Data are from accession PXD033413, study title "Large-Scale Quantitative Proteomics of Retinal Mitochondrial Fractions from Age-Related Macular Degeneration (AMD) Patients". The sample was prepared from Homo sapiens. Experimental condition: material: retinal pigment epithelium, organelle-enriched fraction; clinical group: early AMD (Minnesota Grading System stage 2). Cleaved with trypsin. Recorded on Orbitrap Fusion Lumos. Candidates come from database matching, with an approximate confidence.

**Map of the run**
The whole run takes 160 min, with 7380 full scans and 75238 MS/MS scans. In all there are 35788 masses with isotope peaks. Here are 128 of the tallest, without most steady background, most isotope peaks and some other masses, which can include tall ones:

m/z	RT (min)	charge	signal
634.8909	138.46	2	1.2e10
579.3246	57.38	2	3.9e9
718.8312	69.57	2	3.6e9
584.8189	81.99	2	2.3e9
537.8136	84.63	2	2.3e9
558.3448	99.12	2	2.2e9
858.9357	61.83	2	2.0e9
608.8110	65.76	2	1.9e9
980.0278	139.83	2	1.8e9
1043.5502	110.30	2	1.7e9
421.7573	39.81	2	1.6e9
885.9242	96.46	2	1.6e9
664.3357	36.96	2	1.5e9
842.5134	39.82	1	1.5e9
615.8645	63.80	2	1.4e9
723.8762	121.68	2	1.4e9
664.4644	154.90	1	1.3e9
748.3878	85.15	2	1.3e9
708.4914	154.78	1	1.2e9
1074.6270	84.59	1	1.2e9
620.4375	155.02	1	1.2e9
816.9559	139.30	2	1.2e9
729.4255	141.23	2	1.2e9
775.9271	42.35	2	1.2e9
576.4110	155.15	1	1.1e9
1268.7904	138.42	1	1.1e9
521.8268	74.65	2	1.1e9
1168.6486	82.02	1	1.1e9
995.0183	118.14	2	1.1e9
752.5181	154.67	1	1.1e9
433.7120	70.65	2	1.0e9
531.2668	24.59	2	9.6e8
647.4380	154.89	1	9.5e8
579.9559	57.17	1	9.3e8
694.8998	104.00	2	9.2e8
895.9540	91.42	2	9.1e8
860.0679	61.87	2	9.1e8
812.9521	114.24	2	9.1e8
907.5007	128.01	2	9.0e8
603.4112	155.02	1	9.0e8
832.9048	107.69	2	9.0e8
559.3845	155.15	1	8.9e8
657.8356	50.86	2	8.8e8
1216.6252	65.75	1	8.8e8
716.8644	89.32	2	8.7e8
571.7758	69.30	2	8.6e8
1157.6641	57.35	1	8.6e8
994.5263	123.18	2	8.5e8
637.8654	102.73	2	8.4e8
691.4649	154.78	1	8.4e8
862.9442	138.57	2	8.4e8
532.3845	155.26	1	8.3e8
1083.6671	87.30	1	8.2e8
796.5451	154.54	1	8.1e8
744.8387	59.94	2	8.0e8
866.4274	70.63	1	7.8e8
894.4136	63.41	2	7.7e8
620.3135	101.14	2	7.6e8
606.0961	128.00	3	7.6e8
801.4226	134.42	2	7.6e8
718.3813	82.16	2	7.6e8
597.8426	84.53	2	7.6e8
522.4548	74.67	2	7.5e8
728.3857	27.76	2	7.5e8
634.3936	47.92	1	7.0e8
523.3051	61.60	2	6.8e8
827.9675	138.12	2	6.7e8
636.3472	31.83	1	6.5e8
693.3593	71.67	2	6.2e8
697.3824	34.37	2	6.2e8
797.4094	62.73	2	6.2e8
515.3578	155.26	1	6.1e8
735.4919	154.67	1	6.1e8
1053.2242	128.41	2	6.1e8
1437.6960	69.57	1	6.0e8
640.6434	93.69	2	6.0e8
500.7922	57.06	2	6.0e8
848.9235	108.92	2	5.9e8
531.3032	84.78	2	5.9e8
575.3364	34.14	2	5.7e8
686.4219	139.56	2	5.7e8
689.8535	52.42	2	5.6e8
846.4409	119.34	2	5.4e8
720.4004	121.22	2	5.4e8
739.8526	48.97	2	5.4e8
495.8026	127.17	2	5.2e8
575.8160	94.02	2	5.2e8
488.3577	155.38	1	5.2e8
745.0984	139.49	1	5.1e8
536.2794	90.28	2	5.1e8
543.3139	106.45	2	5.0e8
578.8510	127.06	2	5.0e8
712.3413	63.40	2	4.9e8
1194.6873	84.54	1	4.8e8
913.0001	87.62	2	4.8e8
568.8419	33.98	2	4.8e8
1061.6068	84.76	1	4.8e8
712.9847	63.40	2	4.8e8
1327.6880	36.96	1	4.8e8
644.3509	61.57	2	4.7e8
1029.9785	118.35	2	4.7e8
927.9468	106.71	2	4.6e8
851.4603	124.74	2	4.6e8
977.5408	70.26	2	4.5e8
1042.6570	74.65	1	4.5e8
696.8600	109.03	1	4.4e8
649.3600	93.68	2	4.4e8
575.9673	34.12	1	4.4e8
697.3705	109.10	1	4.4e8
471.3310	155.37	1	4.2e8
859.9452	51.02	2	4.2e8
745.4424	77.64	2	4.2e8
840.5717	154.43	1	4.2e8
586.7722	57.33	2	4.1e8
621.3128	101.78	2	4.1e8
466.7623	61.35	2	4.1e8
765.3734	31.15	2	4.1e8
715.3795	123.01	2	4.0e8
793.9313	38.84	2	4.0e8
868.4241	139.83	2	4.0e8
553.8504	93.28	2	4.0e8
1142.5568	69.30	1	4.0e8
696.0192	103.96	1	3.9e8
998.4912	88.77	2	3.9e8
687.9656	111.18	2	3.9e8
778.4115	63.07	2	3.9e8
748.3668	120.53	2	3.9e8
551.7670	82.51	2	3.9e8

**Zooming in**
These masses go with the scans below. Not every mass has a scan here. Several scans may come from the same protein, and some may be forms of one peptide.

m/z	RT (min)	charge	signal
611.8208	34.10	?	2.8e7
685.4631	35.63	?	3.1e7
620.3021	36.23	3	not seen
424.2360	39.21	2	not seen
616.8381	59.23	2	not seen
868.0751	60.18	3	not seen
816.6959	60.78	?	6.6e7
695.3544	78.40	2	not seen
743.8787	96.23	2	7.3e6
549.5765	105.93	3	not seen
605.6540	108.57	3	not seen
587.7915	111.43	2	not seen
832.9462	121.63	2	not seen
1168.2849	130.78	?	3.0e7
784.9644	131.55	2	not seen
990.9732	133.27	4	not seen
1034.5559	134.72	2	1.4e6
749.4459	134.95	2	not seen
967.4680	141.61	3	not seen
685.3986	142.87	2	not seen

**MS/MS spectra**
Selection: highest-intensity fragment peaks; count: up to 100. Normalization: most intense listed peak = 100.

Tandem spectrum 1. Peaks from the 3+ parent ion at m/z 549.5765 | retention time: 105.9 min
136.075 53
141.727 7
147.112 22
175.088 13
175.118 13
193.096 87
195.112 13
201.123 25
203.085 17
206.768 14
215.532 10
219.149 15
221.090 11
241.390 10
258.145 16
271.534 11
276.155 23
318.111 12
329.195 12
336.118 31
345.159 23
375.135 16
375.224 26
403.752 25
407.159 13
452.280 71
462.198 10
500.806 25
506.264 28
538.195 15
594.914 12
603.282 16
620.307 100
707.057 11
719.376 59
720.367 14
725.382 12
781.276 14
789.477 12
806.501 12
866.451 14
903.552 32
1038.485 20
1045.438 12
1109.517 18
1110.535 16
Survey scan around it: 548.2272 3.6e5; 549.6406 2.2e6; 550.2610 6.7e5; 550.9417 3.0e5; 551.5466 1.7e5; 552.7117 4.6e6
Interpreted peaks: 147.112 -> y(1) +K | 276.155 -> y(2) +E | 375.224 -> y(3) +V | 506.264 -> y(4) +M | 620.307 -> y(5) +N | 719.376 -> y(6) +V | 866.451 -> y(7) +F | 1038.485 -> y(9) +GD | 1109.517 -> y(10) +A | 221.090 -> b(2) +GY | 336.118 -> b(3) +D | 407.159 -> b(4) +A | 538.195 -> b(5) +M | 781.276 -> b(8) +AGD | 258.145 -> y(2)-H2O | 603.282 -> y(5)-NH3 | 203.085 -> b(2)-H2O | 318.111 -> b(3)-H2O | 193.096 -> a(2) | 345.159 -> internal-VNM | 375.135 -> internal-MAGD | 136.075 -> imm Y
Possible peptides:
#1 GYDAMAGDFVNMVEK, 99%
From: 60 kDa heat shock protein, mitochondrial (HSPD1, P10809)

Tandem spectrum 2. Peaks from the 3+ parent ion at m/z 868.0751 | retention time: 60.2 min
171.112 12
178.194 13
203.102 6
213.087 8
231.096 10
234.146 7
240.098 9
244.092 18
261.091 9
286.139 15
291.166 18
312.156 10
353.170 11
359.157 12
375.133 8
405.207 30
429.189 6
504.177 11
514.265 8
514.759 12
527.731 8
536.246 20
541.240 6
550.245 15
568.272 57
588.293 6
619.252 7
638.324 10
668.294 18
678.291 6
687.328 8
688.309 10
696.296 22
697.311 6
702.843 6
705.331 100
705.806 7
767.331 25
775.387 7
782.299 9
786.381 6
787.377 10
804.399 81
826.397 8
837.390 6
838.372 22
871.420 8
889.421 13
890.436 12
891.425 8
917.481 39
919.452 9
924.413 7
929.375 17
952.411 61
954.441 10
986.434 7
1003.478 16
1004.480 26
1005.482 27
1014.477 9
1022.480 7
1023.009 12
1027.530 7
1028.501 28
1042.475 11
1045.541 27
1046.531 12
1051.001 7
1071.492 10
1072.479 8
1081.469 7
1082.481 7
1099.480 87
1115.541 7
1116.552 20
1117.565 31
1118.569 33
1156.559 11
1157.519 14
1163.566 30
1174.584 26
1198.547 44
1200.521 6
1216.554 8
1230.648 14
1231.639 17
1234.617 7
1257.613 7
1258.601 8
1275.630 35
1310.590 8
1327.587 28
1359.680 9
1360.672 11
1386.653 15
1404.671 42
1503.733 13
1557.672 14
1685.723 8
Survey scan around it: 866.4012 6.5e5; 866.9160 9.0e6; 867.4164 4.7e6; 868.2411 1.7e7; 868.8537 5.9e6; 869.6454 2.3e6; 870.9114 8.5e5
Interpreted peaks: 234.146 -> y(2) +SK | 291.166 -> y(3) +G | 405.207 -> y(4) +N | 568.272 -> y(5) +Y | 705.331 -> y(6) +H | 353.170 -> y(6)^2 | 804.399 -> y(7) +V | 917.481 -> y(8) +I | 1045.541 -> y(9) +Q | 1174.584 -> y(10) +E | 1275.630 -> y(11) +T | 638.324 -> y(11)^2 | 1404.671 -> y(12) +E | 702.843 -> y(12)^2 | 1503.733 -> y(13) +V | 1051.001 -> y(19)^2 | 1115.541 -> y(20)^2 +E | 1216.554 -> y(22)^2 +DS | 171.112 -> b(2) +GI | 286.139 -> b(3) +D | 696.296 -> b(7) | 767.331 -> b(8) +A | 838.372 -> b(9) +A | 952.411 -> b(10) +N | 1099.480 -> b(11) +F | 550.245 -> b(11)^2 | 1198.547 -> b(12) +V | 1327.587 -> b(13) +E | 1557.672 -> b(15) +TE | 1685.723 -> b(16) +Q | 687.328 -> y(6)-H2O | 688.309 -> y(6)-NH3 | 786.381 -> y(7)-H2O | 787.377 -> y(7)-NH3 | 1027.530 -> y(9)-H2O | 1028.501 -> y(9)-NH3 | 514.265 -> y(9)-H2O^2 | 514.759 -> y(9)-NH3^2 | 1156.559 -> y(10)-H2O | 1257.613 -> y(11)-H2O | 1258.601 -> y(11)-NH3 | 1386.653 -> y(12)-H2O | 678.291 -> b(7)-H2O | 1081.469 -> b(11)-H2O | 541.240 -> b(11)-H2O^2 | 668.294 -> a(7) | 924.413 -> a(10) | 203.102 -> internal-ET-CO | 213.087 -> internal-ET-H2O | 231.096 -> internal-ET | 359.157 -> internal-TEQ | 1082.481 -> b(11)-H2O isotope
Possible peptides:
#1 GIDSEGHAANFVETEQIVHYNGSK, 99%
From: Phosphatidylinositol-3-phosphatase SAC1 (SACM1L, Q9NTJ5)

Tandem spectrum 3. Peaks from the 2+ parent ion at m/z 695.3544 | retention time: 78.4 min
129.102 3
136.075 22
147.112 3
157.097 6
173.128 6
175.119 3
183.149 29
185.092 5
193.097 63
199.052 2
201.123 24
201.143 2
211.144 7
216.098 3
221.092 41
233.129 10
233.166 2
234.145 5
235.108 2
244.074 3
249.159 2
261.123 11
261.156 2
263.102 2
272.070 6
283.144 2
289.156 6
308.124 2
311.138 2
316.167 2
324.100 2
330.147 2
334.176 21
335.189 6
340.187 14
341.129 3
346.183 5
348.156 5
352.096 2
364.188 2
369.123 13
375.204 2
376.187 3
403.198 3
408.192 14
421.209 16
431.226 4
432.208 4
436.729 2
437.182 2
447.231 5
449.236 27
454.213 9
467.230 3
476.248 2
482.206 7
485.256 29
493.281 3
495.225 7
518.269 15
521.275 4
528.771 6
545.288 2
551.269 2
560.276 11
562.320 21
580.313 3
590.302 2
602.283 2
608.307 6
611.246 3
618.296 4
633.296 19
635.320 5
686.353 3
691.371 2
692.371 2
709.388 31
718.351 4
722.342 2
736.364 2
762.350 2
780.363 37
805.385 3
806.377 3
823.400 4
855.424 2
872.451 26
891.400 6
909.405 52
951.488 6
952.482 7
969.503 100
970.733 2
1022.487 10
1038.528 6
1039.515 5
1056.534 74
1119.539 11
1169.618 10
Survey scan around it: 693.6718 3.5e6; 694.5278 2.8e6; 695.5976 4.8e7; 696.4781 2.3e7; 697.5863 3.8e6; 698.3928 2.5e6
Interpreted peaks: 147.112 -> y(1) +K | 234.145 -> y(2) +S | 335.189 -> y(3) +T | 449.236 -> y(4) +N | 562.320 -> y(5) +I | 709.388 -> y(6) +F | 872.451 -> y(7) +Y | 436.729 -> y(7)^2 | 969.503 -> y(8) +P | 485.256 -> y(8)^2 | 1056.534 -> y(9) +S | 528.771 -> y(9)^2 | 1169.618 -> y(10) +I | 221.092 -> b(2) +GY | 334.176 -> b(3) +I | 421.209 -> b(4) +S | 129.102 -> y(1)-H2O | 431.226 -> y(4)-H2O | 432.208 -> y(4)-NH3 | 545.288 -> y(5)-NH3 | 691.371 -> y(6)-H2O | 855.424 -> y(7)-NH3 | 951.488 -> y(8)-H2O | 952.482 -> y(8)-NH3 | 476.248 -> y(8)-H2O^2 | 1038.528 -> y(9)-H2O | 1039.515 -> y(9)-NH3 | 316.167 -> b(3)-H2O | 403.198 -> b(4)-H2O | 193.097 -> a(2) | 686.353 -> precursor-H2O^2 | 157.097 -> internal-SP-CO | 173.128 -> internal-IS-CO | 185.092 -> internal-SP | 201.123 -> internal-IS | 216.098 -> internal-NT | 233.129 -> internal-PY-CO | 261.123 -> internal-PY | 283.144 -> internal-YF-CO | 311.138 -> internal-YF | 330.147 -> internal-SPY-H2O | 348.156 -> internal-SPY | 364.188 -> internal-YIS | 375.204 -> internal-FIN | 408.192 -> internal-PYF | 495.225 -> internal-SPYF | 521.275 -> internal-PYFI | 635.320 -> internal-PYFIN | 736.364 -> internal-PYFINT | 136.075 -> imm Y
Possible peptides:
#1 GYISPYFINTSK, 99%
From: 60 kDa heat shock protein, mitochondrial (HSPD1, P10809)

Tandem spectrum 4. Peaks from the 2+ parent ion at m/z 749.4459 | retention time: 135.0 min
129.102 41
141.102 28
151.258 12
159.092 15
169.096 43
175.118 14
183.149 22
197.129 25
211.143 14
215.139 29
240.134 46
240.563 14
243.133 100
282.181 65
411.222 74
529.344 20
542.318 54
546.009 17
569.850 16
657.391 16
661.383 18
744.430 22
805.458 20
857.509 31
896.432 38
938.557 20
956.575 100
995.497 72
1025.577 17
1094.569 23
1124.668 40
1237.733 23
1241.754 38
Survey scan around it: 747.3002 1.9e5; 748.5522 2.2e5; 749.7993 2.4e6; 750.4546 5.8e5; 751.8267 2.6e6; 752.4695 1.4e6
Interpreted peaks: 542.318 -> y(5) | 529.344 -> b(5) | 657.391 -> b(6) +Q | 744.430 -> b(7) +S | 857.509 -> b(8) +I | 956.575 -> b(9) +V | 1124.668 -> b(11) +PA | 1237.733 -> b(12) +L | 243.133 -> y(2)-H2O | 938.557 -> b(9)-H2O | 282.181 -> internal-PAL | 411.222 -> internal-PALE
Possible peptides:
#1 KISSIQSIVPALEI, 99%
From: 60 kDa heat shock protein, mitochondrial (HSPD1, P10809)

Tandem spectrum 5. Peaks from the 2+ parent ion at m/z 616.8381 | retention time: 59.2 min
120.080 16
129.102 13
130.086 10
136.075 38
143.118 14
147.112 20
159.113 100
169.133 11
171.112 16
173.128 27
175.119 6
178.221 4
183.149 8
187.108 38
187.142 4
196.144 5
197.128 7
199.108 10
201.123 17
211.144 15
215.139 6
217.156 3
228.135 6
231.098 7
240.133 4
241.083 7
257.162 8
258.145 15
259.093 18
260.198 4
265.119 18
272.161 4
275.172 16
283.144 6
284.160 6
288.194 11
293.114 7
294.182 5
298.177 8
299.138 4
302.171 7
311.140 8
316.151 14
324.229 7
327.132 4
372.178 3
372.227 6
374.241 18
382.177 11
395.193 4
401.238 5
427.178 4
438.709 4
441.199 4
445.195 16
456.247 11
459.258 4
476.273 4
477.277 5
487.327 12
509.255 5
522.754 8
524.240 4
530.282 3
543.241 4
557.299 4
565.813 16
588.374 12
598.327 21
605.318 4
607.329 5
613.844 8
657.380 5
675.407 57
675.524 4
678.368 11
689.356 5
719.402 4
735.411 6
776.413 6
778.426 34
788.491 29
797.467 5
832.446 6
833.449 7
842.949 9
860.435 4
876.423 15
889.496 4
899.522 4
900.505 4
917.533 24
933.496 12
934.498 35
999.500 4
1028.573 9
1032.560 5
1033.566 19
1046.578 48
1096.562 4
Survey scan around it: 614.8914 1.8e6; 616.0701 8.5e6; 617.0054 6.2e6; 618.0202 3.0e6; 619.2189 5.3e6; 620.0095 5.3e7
Interpreted peaks: 147.112 -> y(1) +K | 275.172 -> y(2) +Q | 374.241 -> y(3) +V | 487.327 -> y(4) +L | 588.374 -> y(5) +T | 675.407 -> y(6) +S | 788.491 -> y(7) +I | 917.533 -> y(8) +E | 1046.578 -> y(9) +E | 187.108 -> b(2) +SV | 316.151 -> b(3) +E | 445.195 -> b(4) +E | 129.102 -> y(1)-H2O | 130.086 -> y(1)-NH3 | 257.162 -> y(2)-H2O | 258.145 -> y(2)-NH3 | 899.522 -> y(8)-H2O | 900.505 -> y(8)-NH3 | 1028.573 -> y(9)-H2O | 159.113 -> a(2) | 284.160 -> internal-IST-H2O | 302.171 -> internal-IST | 372.178 -> internal-EEI | 401.238 -> internal-STLV
Possible peptides:
#1 SVEEISTLVQK, 99%
From: Large ribosomal subunit protein mL43 (MRPL43, Q8N983)

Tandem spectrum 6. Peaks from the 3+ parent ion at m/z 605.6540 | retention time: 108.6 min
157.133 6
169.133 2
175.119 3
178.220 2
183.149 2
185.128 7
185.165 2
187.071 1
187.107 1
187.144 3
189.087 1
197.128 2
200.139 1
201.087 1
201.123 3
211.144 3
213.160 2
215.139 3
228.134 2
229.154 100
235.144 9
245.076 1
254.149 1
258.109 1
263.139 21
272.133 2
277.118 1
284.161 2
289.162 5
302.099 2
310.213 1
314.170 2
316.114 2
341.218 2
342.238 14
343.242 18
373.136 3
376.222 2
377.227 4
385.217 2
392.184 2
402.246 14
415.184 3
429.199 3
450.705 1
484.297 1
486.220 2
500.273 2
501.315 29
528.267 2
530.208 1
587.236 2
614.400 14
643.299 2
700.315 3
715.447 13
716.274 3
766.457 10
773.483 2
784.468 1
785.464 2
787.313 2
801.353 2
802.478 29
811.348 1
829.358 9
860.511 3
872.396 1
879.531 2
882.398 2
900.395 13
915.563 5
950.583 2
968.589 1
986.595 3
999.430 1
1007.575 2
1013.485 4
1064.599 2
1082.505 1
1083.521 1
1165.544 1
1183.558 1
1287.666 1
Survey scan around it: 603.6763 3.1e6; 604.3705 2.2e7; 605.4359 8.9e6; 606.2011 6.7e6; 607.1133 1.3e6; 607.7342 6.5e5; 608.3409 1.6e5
Interpreted peaks: 175.119 -> y(1) +R | 289.162 -> y(2) +N | 402.246 -> y(3) +L | 501.315 -> y(4) +V | 614.400 -> y(5) +L | 715.447 -> y(6) +T | 802.478 -> y(7) +S | 915.563 -> y(8) +L | 986.595 -> y(9) +A | 185.128 -> b(2) +IA | 314.170 -> b(3) +E | 429.199 -> b(4) +D | 528.267 -> b(5) +V | 643.299 -> b(6) +D | 700.315 -> b(7) +G | 829.358 -> b(8) +E | 900.395 -> b(9) +A | 1013.485 -> b(10) +L | 272.133 -> y(2)-NH3 | 385.217 -> y(3)-NH3 | 784.468 -> y(7)-H2O | 968.589 -> y(9)-H2O | 811.348 -> b(8)-H2O | 1082.505 -> b(11)-H2O | 1183.558 -> b(12)-H2O | 157.133 -> a(2) | 500.273 -> a(5) | 872.396 -> a(9) | 185.165 -> internal-LV-CO | 187.071 -> internal-GE | 187.144 -> internal-TL-CO | 189.087 -> internal-ST | 197.128 -> internal-TL-H2O | 200.139 -> internal-LN-CO | 201.087 -> internal-AE | 201.123 -> internal-LS | 213.160 -> internal-LV | 215.139 -> internal-TL | 228.134 -> internal-LN | 245.076 -> internal-ED | 258.109 -> internal-GEA | 302.099 -> internal-DGE | 316.114 -> internal-AED | 373.136 -> internal-DGEA | 415.184 -> internal-AEDV
Possible peptides:
#1 IAEDVDGEALSTLVLNR, 99%
From: 60 kDa heat shock protein, mitochondrial (HSPD1, P10809)

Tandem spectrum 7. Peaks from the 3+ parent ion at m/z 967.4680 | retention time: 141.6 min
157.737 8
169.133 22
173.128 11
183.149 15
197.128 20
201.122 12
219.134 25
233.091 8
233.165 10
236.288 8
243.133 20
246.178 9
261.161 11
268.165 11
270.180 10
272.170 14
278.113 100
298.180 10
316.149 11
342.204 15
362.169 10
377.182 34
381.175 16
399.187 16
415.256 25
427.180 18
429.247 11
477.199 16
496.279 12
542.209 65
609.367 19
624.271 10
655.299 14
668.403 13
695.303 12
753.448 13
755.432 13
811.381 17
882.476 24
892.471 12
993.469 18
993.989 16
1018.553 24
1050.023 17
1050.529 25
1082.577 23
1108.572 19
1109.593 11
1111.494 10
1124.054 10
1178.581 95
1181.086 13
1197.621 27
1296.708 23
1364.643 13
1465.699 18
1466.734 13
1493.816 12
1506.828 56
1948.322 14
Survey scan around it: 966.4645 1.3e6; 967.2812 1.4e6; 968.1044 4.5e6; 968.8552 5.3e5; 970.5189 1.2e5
Interpreted peaks: 272.170 -> y(2) +PR | 668.403 -> y(6) | 755.432 -> y(7) +S | 1108.572 -> y(10) +ESH | 1465.699 -> y(13) +DEL | 993.469 -> y(18)^2 | 1050.023 -> y(19)^2 +L | 427.180 -> b(4) | 542.209 -> b(5) +D | 655.299 -> b(6) +L | 399.187 -> a(4) | 1050.529 -> y(19)^2 isotope
Possible peptides:
#1 Q[Ammonia-loss]DSIDLFLGNYSVDELESHSPLSVPR, 35%
#2 YNVYPTYDFAC[Carbamidomethyl]PIVDSIEGVTHALR, 25%
From: Phosphatidylinositol-3-phosphatase SAC1 (SACM1L, Q9NTJ5), if the peptide is right

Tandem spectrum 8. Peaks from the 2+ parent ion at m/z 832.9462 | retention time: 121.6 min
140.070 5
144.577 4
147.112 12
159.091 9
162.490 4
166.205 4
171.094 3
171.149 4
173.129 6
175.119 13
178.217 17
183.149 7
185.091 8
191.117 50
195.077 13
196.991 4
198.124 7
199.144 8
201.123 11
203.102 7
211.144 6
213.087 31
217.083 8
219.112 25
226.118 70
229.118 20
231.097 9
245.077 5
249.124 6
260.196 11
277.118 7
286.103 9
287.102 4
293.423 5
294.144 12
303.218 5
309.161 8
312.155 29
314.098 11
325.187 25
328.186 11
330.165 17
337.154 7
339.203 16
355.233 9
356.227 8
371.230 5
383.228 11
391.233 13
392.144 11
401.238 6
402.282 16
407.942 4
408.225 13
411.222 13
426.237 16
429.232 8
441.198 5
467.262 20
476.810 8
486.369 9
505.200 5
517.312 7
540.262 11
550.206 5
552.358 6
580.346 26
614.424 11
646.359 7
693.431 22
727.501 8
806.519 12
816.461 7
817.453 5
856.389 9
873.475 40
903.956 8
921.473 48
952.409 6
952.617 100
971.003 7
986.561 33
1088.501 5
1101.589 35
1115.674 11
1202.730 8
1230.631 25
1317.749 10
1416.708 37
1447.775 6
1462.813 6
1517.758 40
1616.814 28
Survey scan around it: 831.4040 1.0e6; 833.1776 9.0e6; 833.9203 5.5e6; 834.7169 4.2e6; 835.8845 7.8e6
Interpreted peaks: 147.112 -> y(1) +K | 260.196 -> y(2) +I | 486.369 -> y(4) +LI | 614.424 -> y(5) +Q | 727.501 -> y(6) +L | 952.617 -> y(8) +PQ | 476.810 -> y(8)^2 | 1115.674 -> y(9) +Y | 1202.730 -> y(10) +S | 1317.749 -> y(11) +D | 219.112 -> b(2) +AF | 550.206 -> b(5) +EDS | 191.117 -> a(2) | 339.203 -> internal-PQL | 355.233 -> internal-LQL | 392.144 -> internal-FED | 467.262 -> internal-PQLQ | 580.346 -> internal-PQLQL | 693.431 -> internal-PQLQLI
Possible peptides:
#1 AFEDSYPQLQLIIK, 99%
From: VPS35 endosomal protein-sorting factor-like (VPS35L, Q7Z3J2)
Another precursor seems to contribute: ETVVEVPQVTWEDIGGLEDVKR [z=3] - 175.119 -> y(1) | 231.097 -> b(2) | 330.165 -> b(3) | 402.282 -> y(3) | 429.232 -> b(4) | 517.312 -> y(4) | 816.461 -> y(7) | 873.475 -> y(8) | 986.561 -> y(9) | 1101.589 -> y(10) | 1230.631 -> y(11) | 1416.708 -> y(12) | 1517.758 -> y(13) | 1616.814 -> y(14)

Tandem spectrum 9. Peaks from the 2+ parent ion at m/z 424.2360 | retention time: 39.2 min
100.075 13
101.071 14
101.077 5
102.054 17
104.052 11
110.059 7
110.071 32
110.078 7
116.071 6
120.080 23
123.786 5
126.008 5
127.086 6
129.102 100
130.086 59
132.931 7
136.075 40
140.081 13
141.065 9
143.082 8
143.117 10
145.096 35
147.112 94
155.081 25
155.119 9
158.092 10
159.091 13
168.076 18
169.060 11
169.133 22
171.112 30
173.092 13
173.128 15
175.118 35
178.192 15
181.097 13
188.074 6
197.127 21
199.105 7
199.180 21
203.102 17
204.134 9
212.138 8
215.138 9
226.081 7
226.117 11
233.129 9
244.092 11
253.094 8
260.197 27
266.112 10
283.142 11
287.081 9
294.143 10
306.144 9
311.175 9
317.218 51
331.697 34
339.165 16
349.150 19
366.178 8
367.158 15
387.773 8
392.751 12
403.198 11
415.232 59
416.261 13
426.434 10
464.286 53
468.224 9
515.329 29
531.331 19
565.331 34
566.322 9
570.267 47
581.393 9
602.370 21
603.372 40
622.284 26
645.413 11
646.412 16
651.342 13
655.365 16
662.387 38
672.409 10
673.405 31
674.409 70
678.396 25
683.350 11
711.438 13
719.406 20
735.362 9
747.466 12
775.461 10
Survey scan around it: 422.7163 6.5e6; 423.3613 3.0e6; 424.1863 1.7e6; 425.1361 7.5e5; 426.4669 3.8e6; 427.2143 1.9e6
Interpreted peaks: 147.112 -> y(1) +K | 260.197 -> y(2) +I | 317.218 -> y(3) +G | 464.286 -> y(4) +F | 565.331 -> y(5) +T | 662.387 -> y(6) +P | 331.697 -> y(6)^2 | 719.406 -> y(7) +G | 283.142 -> b(3) +QGP | 129.102 -> y(1)-H2O | 130.086 -> y(1)-NH3 | 168.076 -> b(2)-H2O | 169.060 -> b(2)-NH3 | 266.112 -> b(3)-NH3 | 366.178 -> b(4)-H2O | 367.158 -> b(4)-NH3 | 570.267 -> b(6)-H2O | 683.350 -> b(7)-H2O | 101.071 -> a(1) | 158.092 -> a(2) | 415.232 -> precursor-H2O^2 | 306.144 -> internal-TFG | 403.198 -> internal-GPTF | 120.080 -> imm F
Possible peptides:
#1 QGPTFGIK, 99%
From: C-1-tetrahydrofolate synthase, cytoplasmic (MTHFD1, P11586)

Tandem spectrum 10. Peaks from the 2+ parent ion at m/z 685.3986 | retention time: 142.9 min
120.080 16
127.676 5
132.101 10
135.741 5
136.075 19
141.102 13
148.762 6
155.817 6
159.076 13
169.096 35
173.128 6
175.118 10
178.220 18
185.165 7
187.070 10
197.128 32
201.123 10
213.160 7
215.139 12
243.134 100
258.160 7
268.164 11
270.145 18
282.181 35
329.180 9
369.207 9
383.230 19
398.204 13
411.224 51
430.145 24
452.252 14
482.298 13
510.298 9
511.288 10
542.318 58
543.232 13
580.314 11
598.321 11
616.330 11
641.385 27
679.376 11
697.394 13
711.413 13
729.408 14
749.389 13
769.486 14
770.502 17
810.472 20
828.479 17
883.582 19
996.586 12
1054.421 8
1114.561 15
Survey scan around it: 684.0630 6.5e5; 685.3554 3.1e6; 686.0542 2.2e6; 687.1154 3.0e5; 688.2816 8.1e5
Relative to scan 4, this peptide measures about 128.09 Da lighter. The peaks in common include scan 4's y(5). Shifted by that mass: scan 4's b(7) to 616.330 (b(6) here), b(8) to 729.408 (b(7) here), b(9) to 828.479 (b(8) here).
Interpreted peaks: 132.101 -> y(1) +I | 542.318 -> y(5) | 641.385 -> y(6) +V | 201.123 -> b(2) +IS | 616.330 -> b(6) | 729.408 -> b(7) +I | 828.479 -> b(8) +V | 243.134 -> y(2)-H2O | 270.145 -> b(3)-H2O | 383.230 -> b(4)-H2O | 511.288 -> b(5)-H2O | 598.321 -> b(6)-H2O | 810.472 -> b(8)-H2O | 173.128 -> a(2) | 268.164 -> internal-VPA | 282.181 -> internal-PAL | 329.180 -> internal-SIQ | 411.224 -> internal-PALE
Possible peptides:
#1 ISSIQSIVPALEI, 99%
From: 60 kDa heat shock protein, mitochondrial (HSPD1, P10809)

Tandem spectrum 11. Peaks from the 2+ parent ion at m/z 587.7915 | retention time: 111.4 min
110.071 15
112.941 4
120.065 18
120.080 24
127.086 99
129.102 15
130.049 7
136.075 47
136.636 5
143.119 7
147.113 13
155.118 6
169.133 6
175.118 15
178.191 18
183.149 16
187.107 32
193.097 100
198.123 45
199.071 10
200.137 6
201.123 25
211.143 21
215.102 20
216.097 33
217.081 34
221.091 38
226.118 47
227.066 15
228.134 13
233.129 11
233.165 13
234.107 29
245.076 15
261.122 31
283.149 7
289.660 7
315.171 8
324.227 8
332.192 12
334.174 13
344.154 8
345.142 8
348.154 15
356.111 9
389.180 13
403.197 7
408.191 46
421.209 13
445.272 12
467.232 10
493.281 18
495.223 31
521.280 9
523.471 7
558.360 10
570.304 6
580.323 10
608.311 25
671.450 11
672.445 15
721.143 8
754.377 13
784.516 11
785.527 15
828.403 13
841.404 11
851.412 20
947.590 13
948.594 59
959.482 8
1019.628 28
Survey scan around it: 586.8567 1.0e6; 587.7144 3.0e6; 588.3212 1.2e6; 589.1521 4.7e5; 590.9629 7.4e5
Compared with scan 3, the neutral mass is about 215.13 Da lighter. Shared peaks include that scan's b(2), b(3) and b(4). Moved by the same mass: that scan's y(3) to 120.065 (y(1) here), y(4) to 234.107 (y(2) here), y(8) to 754.377 (y(6) here), y(9) to 841.404 (y(7) here).
Interpreted peaks: 120.065 -> y(1) +T | 234.107 -> y(2) +N | 754.377 -> y(6) | 841.404 -> y(7) +S | 221.091 -> b(2) +GY | 334.174 -> b(3) +I | 421.209 -> b(4) +S | 216.097 -> y(2)-H2O | 217.081 -> y(2)-NH3 | 403.197 -> b(4)-H2O | 193.097 -> a(2) | 348.154 -> internal-SPY | 408.191 -> internal-PYF | 495.223 -> internal-SPYF | 120.080 -> imm F | 136.075 -> imm Y
Possible peptides:
#1 GYISPYFINT, 99%
From: 60 kDa heat shock protein, mitochondrial (HSPD1, P10809)

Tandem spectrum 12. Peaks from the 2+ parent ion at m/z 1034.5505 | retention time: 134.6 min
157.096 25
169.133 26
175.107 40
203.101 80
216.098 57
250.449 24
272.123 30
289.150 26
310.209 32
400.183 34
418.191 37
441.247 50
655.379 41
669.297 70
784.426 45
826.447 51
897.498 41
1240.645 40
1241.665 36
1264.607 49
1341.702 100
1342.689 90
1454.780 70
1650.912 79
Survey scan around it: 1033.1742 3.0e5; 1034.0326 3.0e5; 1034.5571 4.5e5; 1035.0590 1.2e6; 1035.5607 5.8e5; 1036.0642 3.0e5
Interpreted peaks: 441.247 -> y(3) +FFK | 655.379 -> y(5) +TI | 784.426 -> y(6) +E | 897.498 -> y(7) +I | 1240.645 -> y(10) +SQQ | 1341.702 -> y(11) +T | 1454.780 -> y(12) +L | 1650.912 -> y(14) +PV | 203.101 -> b(2) +TT | 418.191 -> b(4) +SQ | 272.123 -> b(3)-H2O | 400.183 -> b(4)-H2O | 175.107 -> a(2) | 216.098 -> internal-SQ | 310.209 -> internal-PVL
Possible peptides:
#1 TTSQPVLTSQQIETIFFK, 99%
From: Breakpoint cluster region protein (BCR, P11274)

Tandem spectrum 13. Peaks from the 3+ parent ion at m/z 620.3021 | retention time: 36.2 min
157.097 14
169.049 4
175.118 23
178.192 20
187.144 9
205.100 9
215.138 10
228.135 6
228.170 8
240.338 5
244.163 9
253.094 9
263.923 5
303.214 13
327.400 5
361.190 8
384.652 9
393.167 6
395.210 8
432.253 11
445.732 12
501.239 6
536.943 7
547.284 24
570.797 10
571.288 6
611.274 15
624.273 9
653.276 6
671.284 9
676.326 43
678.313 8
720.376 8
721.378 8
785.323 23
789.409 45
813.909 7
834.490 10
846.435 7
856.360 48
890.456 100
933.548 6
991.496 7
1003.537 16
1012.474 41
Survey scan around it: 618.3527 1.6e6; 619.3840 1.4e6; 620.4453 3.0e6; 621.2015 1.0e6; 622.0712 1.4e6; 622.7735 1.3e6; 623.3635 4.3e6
Interpreted peaks: 175.118 -> y(1) +R | 303.214 -> y(2) +K | 432.253 -> y(3) +E | 547.284 -> y(4) +D | 676.326 -> y(5) +E | 789.409 -> y(6) +L | 395.210 -> y(6)^2 | 890.456 -> y(7) +T | 445.732 -> y(7)^2 | 1003.537 -> y(8) +L | 813.909 -> y(14)^2 | 671.284 -> b(6) | 785.323 -> b(7) +N | 393.167 -> b(7)^2 | 856.360 -> b(8) +A | 653.276 -> b(6)-H2O | 384.652 -> b(7)-NH3^2 | 205.100 -> a(2) | 187.144 -> internal-LT-CO | 215.138 -> internal-LT | 253.094 -> internal-HD
Possible peptides:
#1 TMHDSVNALTLEDEKR, 99%
From: VPS35 endosomal protein-sorting factor-like (VPS35L, Q7Z3J2)

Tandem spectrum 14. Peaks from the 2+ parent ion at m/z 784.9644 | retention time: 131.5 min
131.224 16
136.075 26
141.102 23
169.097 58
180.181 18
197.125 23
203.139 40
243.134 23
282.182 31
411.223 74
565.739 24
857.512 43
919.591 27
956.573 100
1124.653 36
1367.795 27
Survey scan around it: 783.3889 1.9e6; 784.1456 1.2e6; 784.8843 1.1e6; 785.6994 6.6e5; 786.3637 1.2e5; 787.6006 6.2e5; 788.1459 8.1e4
Against scan 4, this peptide measures about 71.04 Da heavier. The peaks in common include scan 4's b(8), b(9) and b(11).
Interpreted peaks: 203.139 -> y(2) +IA | 857.512 -> b(8) | 956.573 -> b(9) +V | 1124.653 -> b(11) +PA | 282.182 -> internal-PAL | 411.223 -> internal-PALE
Possible peptides:
#1 KISSIQSIVPALEIA, 90%
From: 60 kDa heat shock protein, mitochondrial (HSPD1, P10809)

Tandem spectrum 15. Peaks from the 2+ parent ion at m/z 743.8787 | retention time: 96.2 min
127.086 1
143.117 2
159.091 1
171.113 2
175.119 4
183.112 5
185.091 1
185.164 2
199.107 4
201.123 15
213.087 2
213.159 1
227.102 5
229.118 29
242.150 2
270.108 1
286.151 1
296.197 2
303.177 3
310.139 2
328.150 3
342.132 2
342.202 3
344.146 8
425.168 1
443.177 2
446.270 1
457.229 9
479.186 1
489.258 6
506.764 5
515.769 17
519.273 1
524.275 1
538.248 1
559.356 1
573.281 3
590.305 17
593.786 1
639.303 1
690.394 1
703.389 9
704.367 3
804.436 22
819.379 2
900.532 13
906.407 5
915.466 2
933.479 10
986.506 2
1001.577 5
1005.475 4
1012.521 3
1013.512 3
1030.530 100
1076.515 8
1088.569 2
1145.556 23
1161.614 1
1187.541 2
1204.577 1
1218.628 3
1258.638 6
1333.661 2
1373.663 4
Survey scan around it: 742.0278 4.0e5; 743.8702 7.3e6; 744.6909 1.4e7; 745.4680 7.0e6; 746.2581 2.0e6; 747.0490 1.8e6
Interpreted peaks: 175.119 -> y(1) +R | 303.177 -> y(2) +Q | 489.258 -> y(3) +W | 590.305 -> y(4) +T | 703.389 -> y(5) +I | 804.436 -> y(6) +T | 933.479 -> y(7) +E | 1030.530 -> y(8) +P | 515.769 -> y(8)^2 | 1145.556 -> y(9) +D | 573.281 -> y(9)^2 | 1258.638 -> y(10) +I | 1373.663 -> y(11) +D | 229.118 -> b(2) +LD | 342.202 -> b(3) +I | 457.229 -> b(4) +D | 286.151 -> y(2)-NH3 | 915.466 -> y(7)-H2O | 1012.521 -> y(8)-H2O | 1013.512 -> y(8)-NH3 | 506.764 -> y(8)-H2O^2 | 201.123 -> a(2) | 185.091 -> internal-DP-CO | 199.107 -> internal-PE-CO | 213.087 -> internal-DP | 227.102 -> internal-PE | 310.139 -> internal-PET-H2O | 328.150 -> internal-PET | 342.132 -> internal-DPE | 344.146 -> internal-DID | 443.177 -> internal-DPET | 159.091 -> imm W
Possible peptides:
#1 LDIDPETITWQR, 99%
From: C-1-tetrahydrofolate synthase, cytoplasmic (MTHFD1, P11586)

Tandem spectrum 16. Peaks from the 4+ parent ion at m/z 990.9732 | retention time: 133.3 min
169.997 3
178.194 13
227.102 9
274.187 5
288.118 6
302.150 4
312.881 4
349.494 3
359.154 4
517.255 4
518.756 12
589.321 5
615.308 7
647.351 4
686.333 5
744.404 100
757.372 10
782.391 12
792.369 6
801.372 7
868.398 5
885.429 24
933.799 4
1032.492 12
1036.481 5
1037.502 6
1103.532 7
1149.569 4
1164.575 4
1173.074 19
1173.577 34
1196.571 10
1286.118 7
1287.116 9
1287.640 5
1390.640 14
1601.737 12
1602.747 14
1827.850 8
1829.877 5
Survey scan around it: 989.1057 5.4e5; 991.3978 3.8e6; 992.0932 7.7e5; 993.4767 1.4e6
Interpreted peaks: 274.187 -> y(2) +VR | 647.351 -> y(5) +PFE | 744.404 -> y(6) +P | 517.255 -> y(9)^2 +SSD | 1196.571 -> y(10) +Y | 1173.074 -> y(20)^2 | 782.391 -> y(20)^3 | 1286.118 -> y(22)^2 +PE | 1602.747 -> y(28)^2 | 615.308 -> b(5) | 686.333 -> b(6) +A | 757.372 -> b(7) +A | 885.429 -> b(8) +Q | 1032.492 -> b(9) +F | 1103.532 -> b(10) +A | 1390.640 -> b(13) +TAD | 1164.575 -> y(20)-NH3^2 | 868.398 -> b(8)-NH3 | 227.102 -> internal-PE | 288.118 -> internal-TAD | 359.154 -> internal-ATAD | 1173.577 -> y(20)^2 isotope
Possible peptides:
#1 KEIEDAAQFATADPEPPLEELGYHIYSSDPPFEVR, 90%
From: Pyruvate dehydrogenase E1 component subunit alpha, somatic form, mitochondrial (PDHA1, P08559)

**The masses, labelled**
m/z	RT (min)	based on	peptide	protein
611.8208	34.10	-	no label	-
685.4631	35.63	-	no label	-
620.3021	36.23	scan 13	TMHDSVNALTLEDEKR	VPS35L
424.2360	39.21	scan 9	QGPTFGIK	MTHFD1
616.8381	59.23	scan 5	SVEEISTLVQK	MRPL43
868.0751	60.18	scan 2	GIDSEGHAANFVETEQIVHYNGSK	SACM1L
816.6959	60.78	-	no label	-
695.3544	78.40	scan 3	GYISPYFINTSK	HSPD1
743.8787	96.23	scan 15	LDIDPETITWQR	MTHFD1
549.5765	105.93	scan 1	GYDAMAGDFVNMVEK	HSPD1
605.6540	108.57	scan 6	IAEDVDGEALSTLVLNR	HSPD1
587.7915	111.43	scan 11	GYISPYFINT	HSPD1
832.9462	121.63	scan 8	AFEDSYPQLQLIIK	VPS35L
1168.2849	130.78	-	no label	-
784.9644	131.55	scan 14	KISSIQSIVPALEIA	HSPD1
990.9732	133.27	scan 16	KEIEDAAQFATADPEPPLEELGYHIYSSDPPFEVR	PDHA1
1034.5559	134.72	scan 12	TTSQPVLTSQQIETIFFK	BCR
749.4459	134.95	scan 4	KISSIQSIVPALEI	HSPD1
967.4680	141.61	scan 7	Q[Ammonia-loss]DSIDLFLGNYSVDELESHSPLSVPR (only a guess)	SACM1L, if the peptide is right
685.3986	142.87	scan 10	ISSIQSIVPALEI	HSPD1

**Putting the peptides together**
- Scans 1, 3, 4, 6, 10, 11 and 14: 7 peptides of 60 kDa heat shock protein, mitochondrial (HSPD1, P10809). These scans cover residues 222-233, 250-264, 274-290 and 502-516 of its 573 residues.
- Scans 8 and 13: 2 peptides of VPS35 endosomal protein-sorting factor-like (VPS35L, Q7Z3J2). These scans cover residues 538-551 and 616-631 of its 963 residues.
- Scans 9 and 15: 2 peptides of C-1-tetrahydrofolate synthase, cytoplasmic (MTHFD1, P11586). These scans cover residues 414-421 and 521-532 of its 935 residues.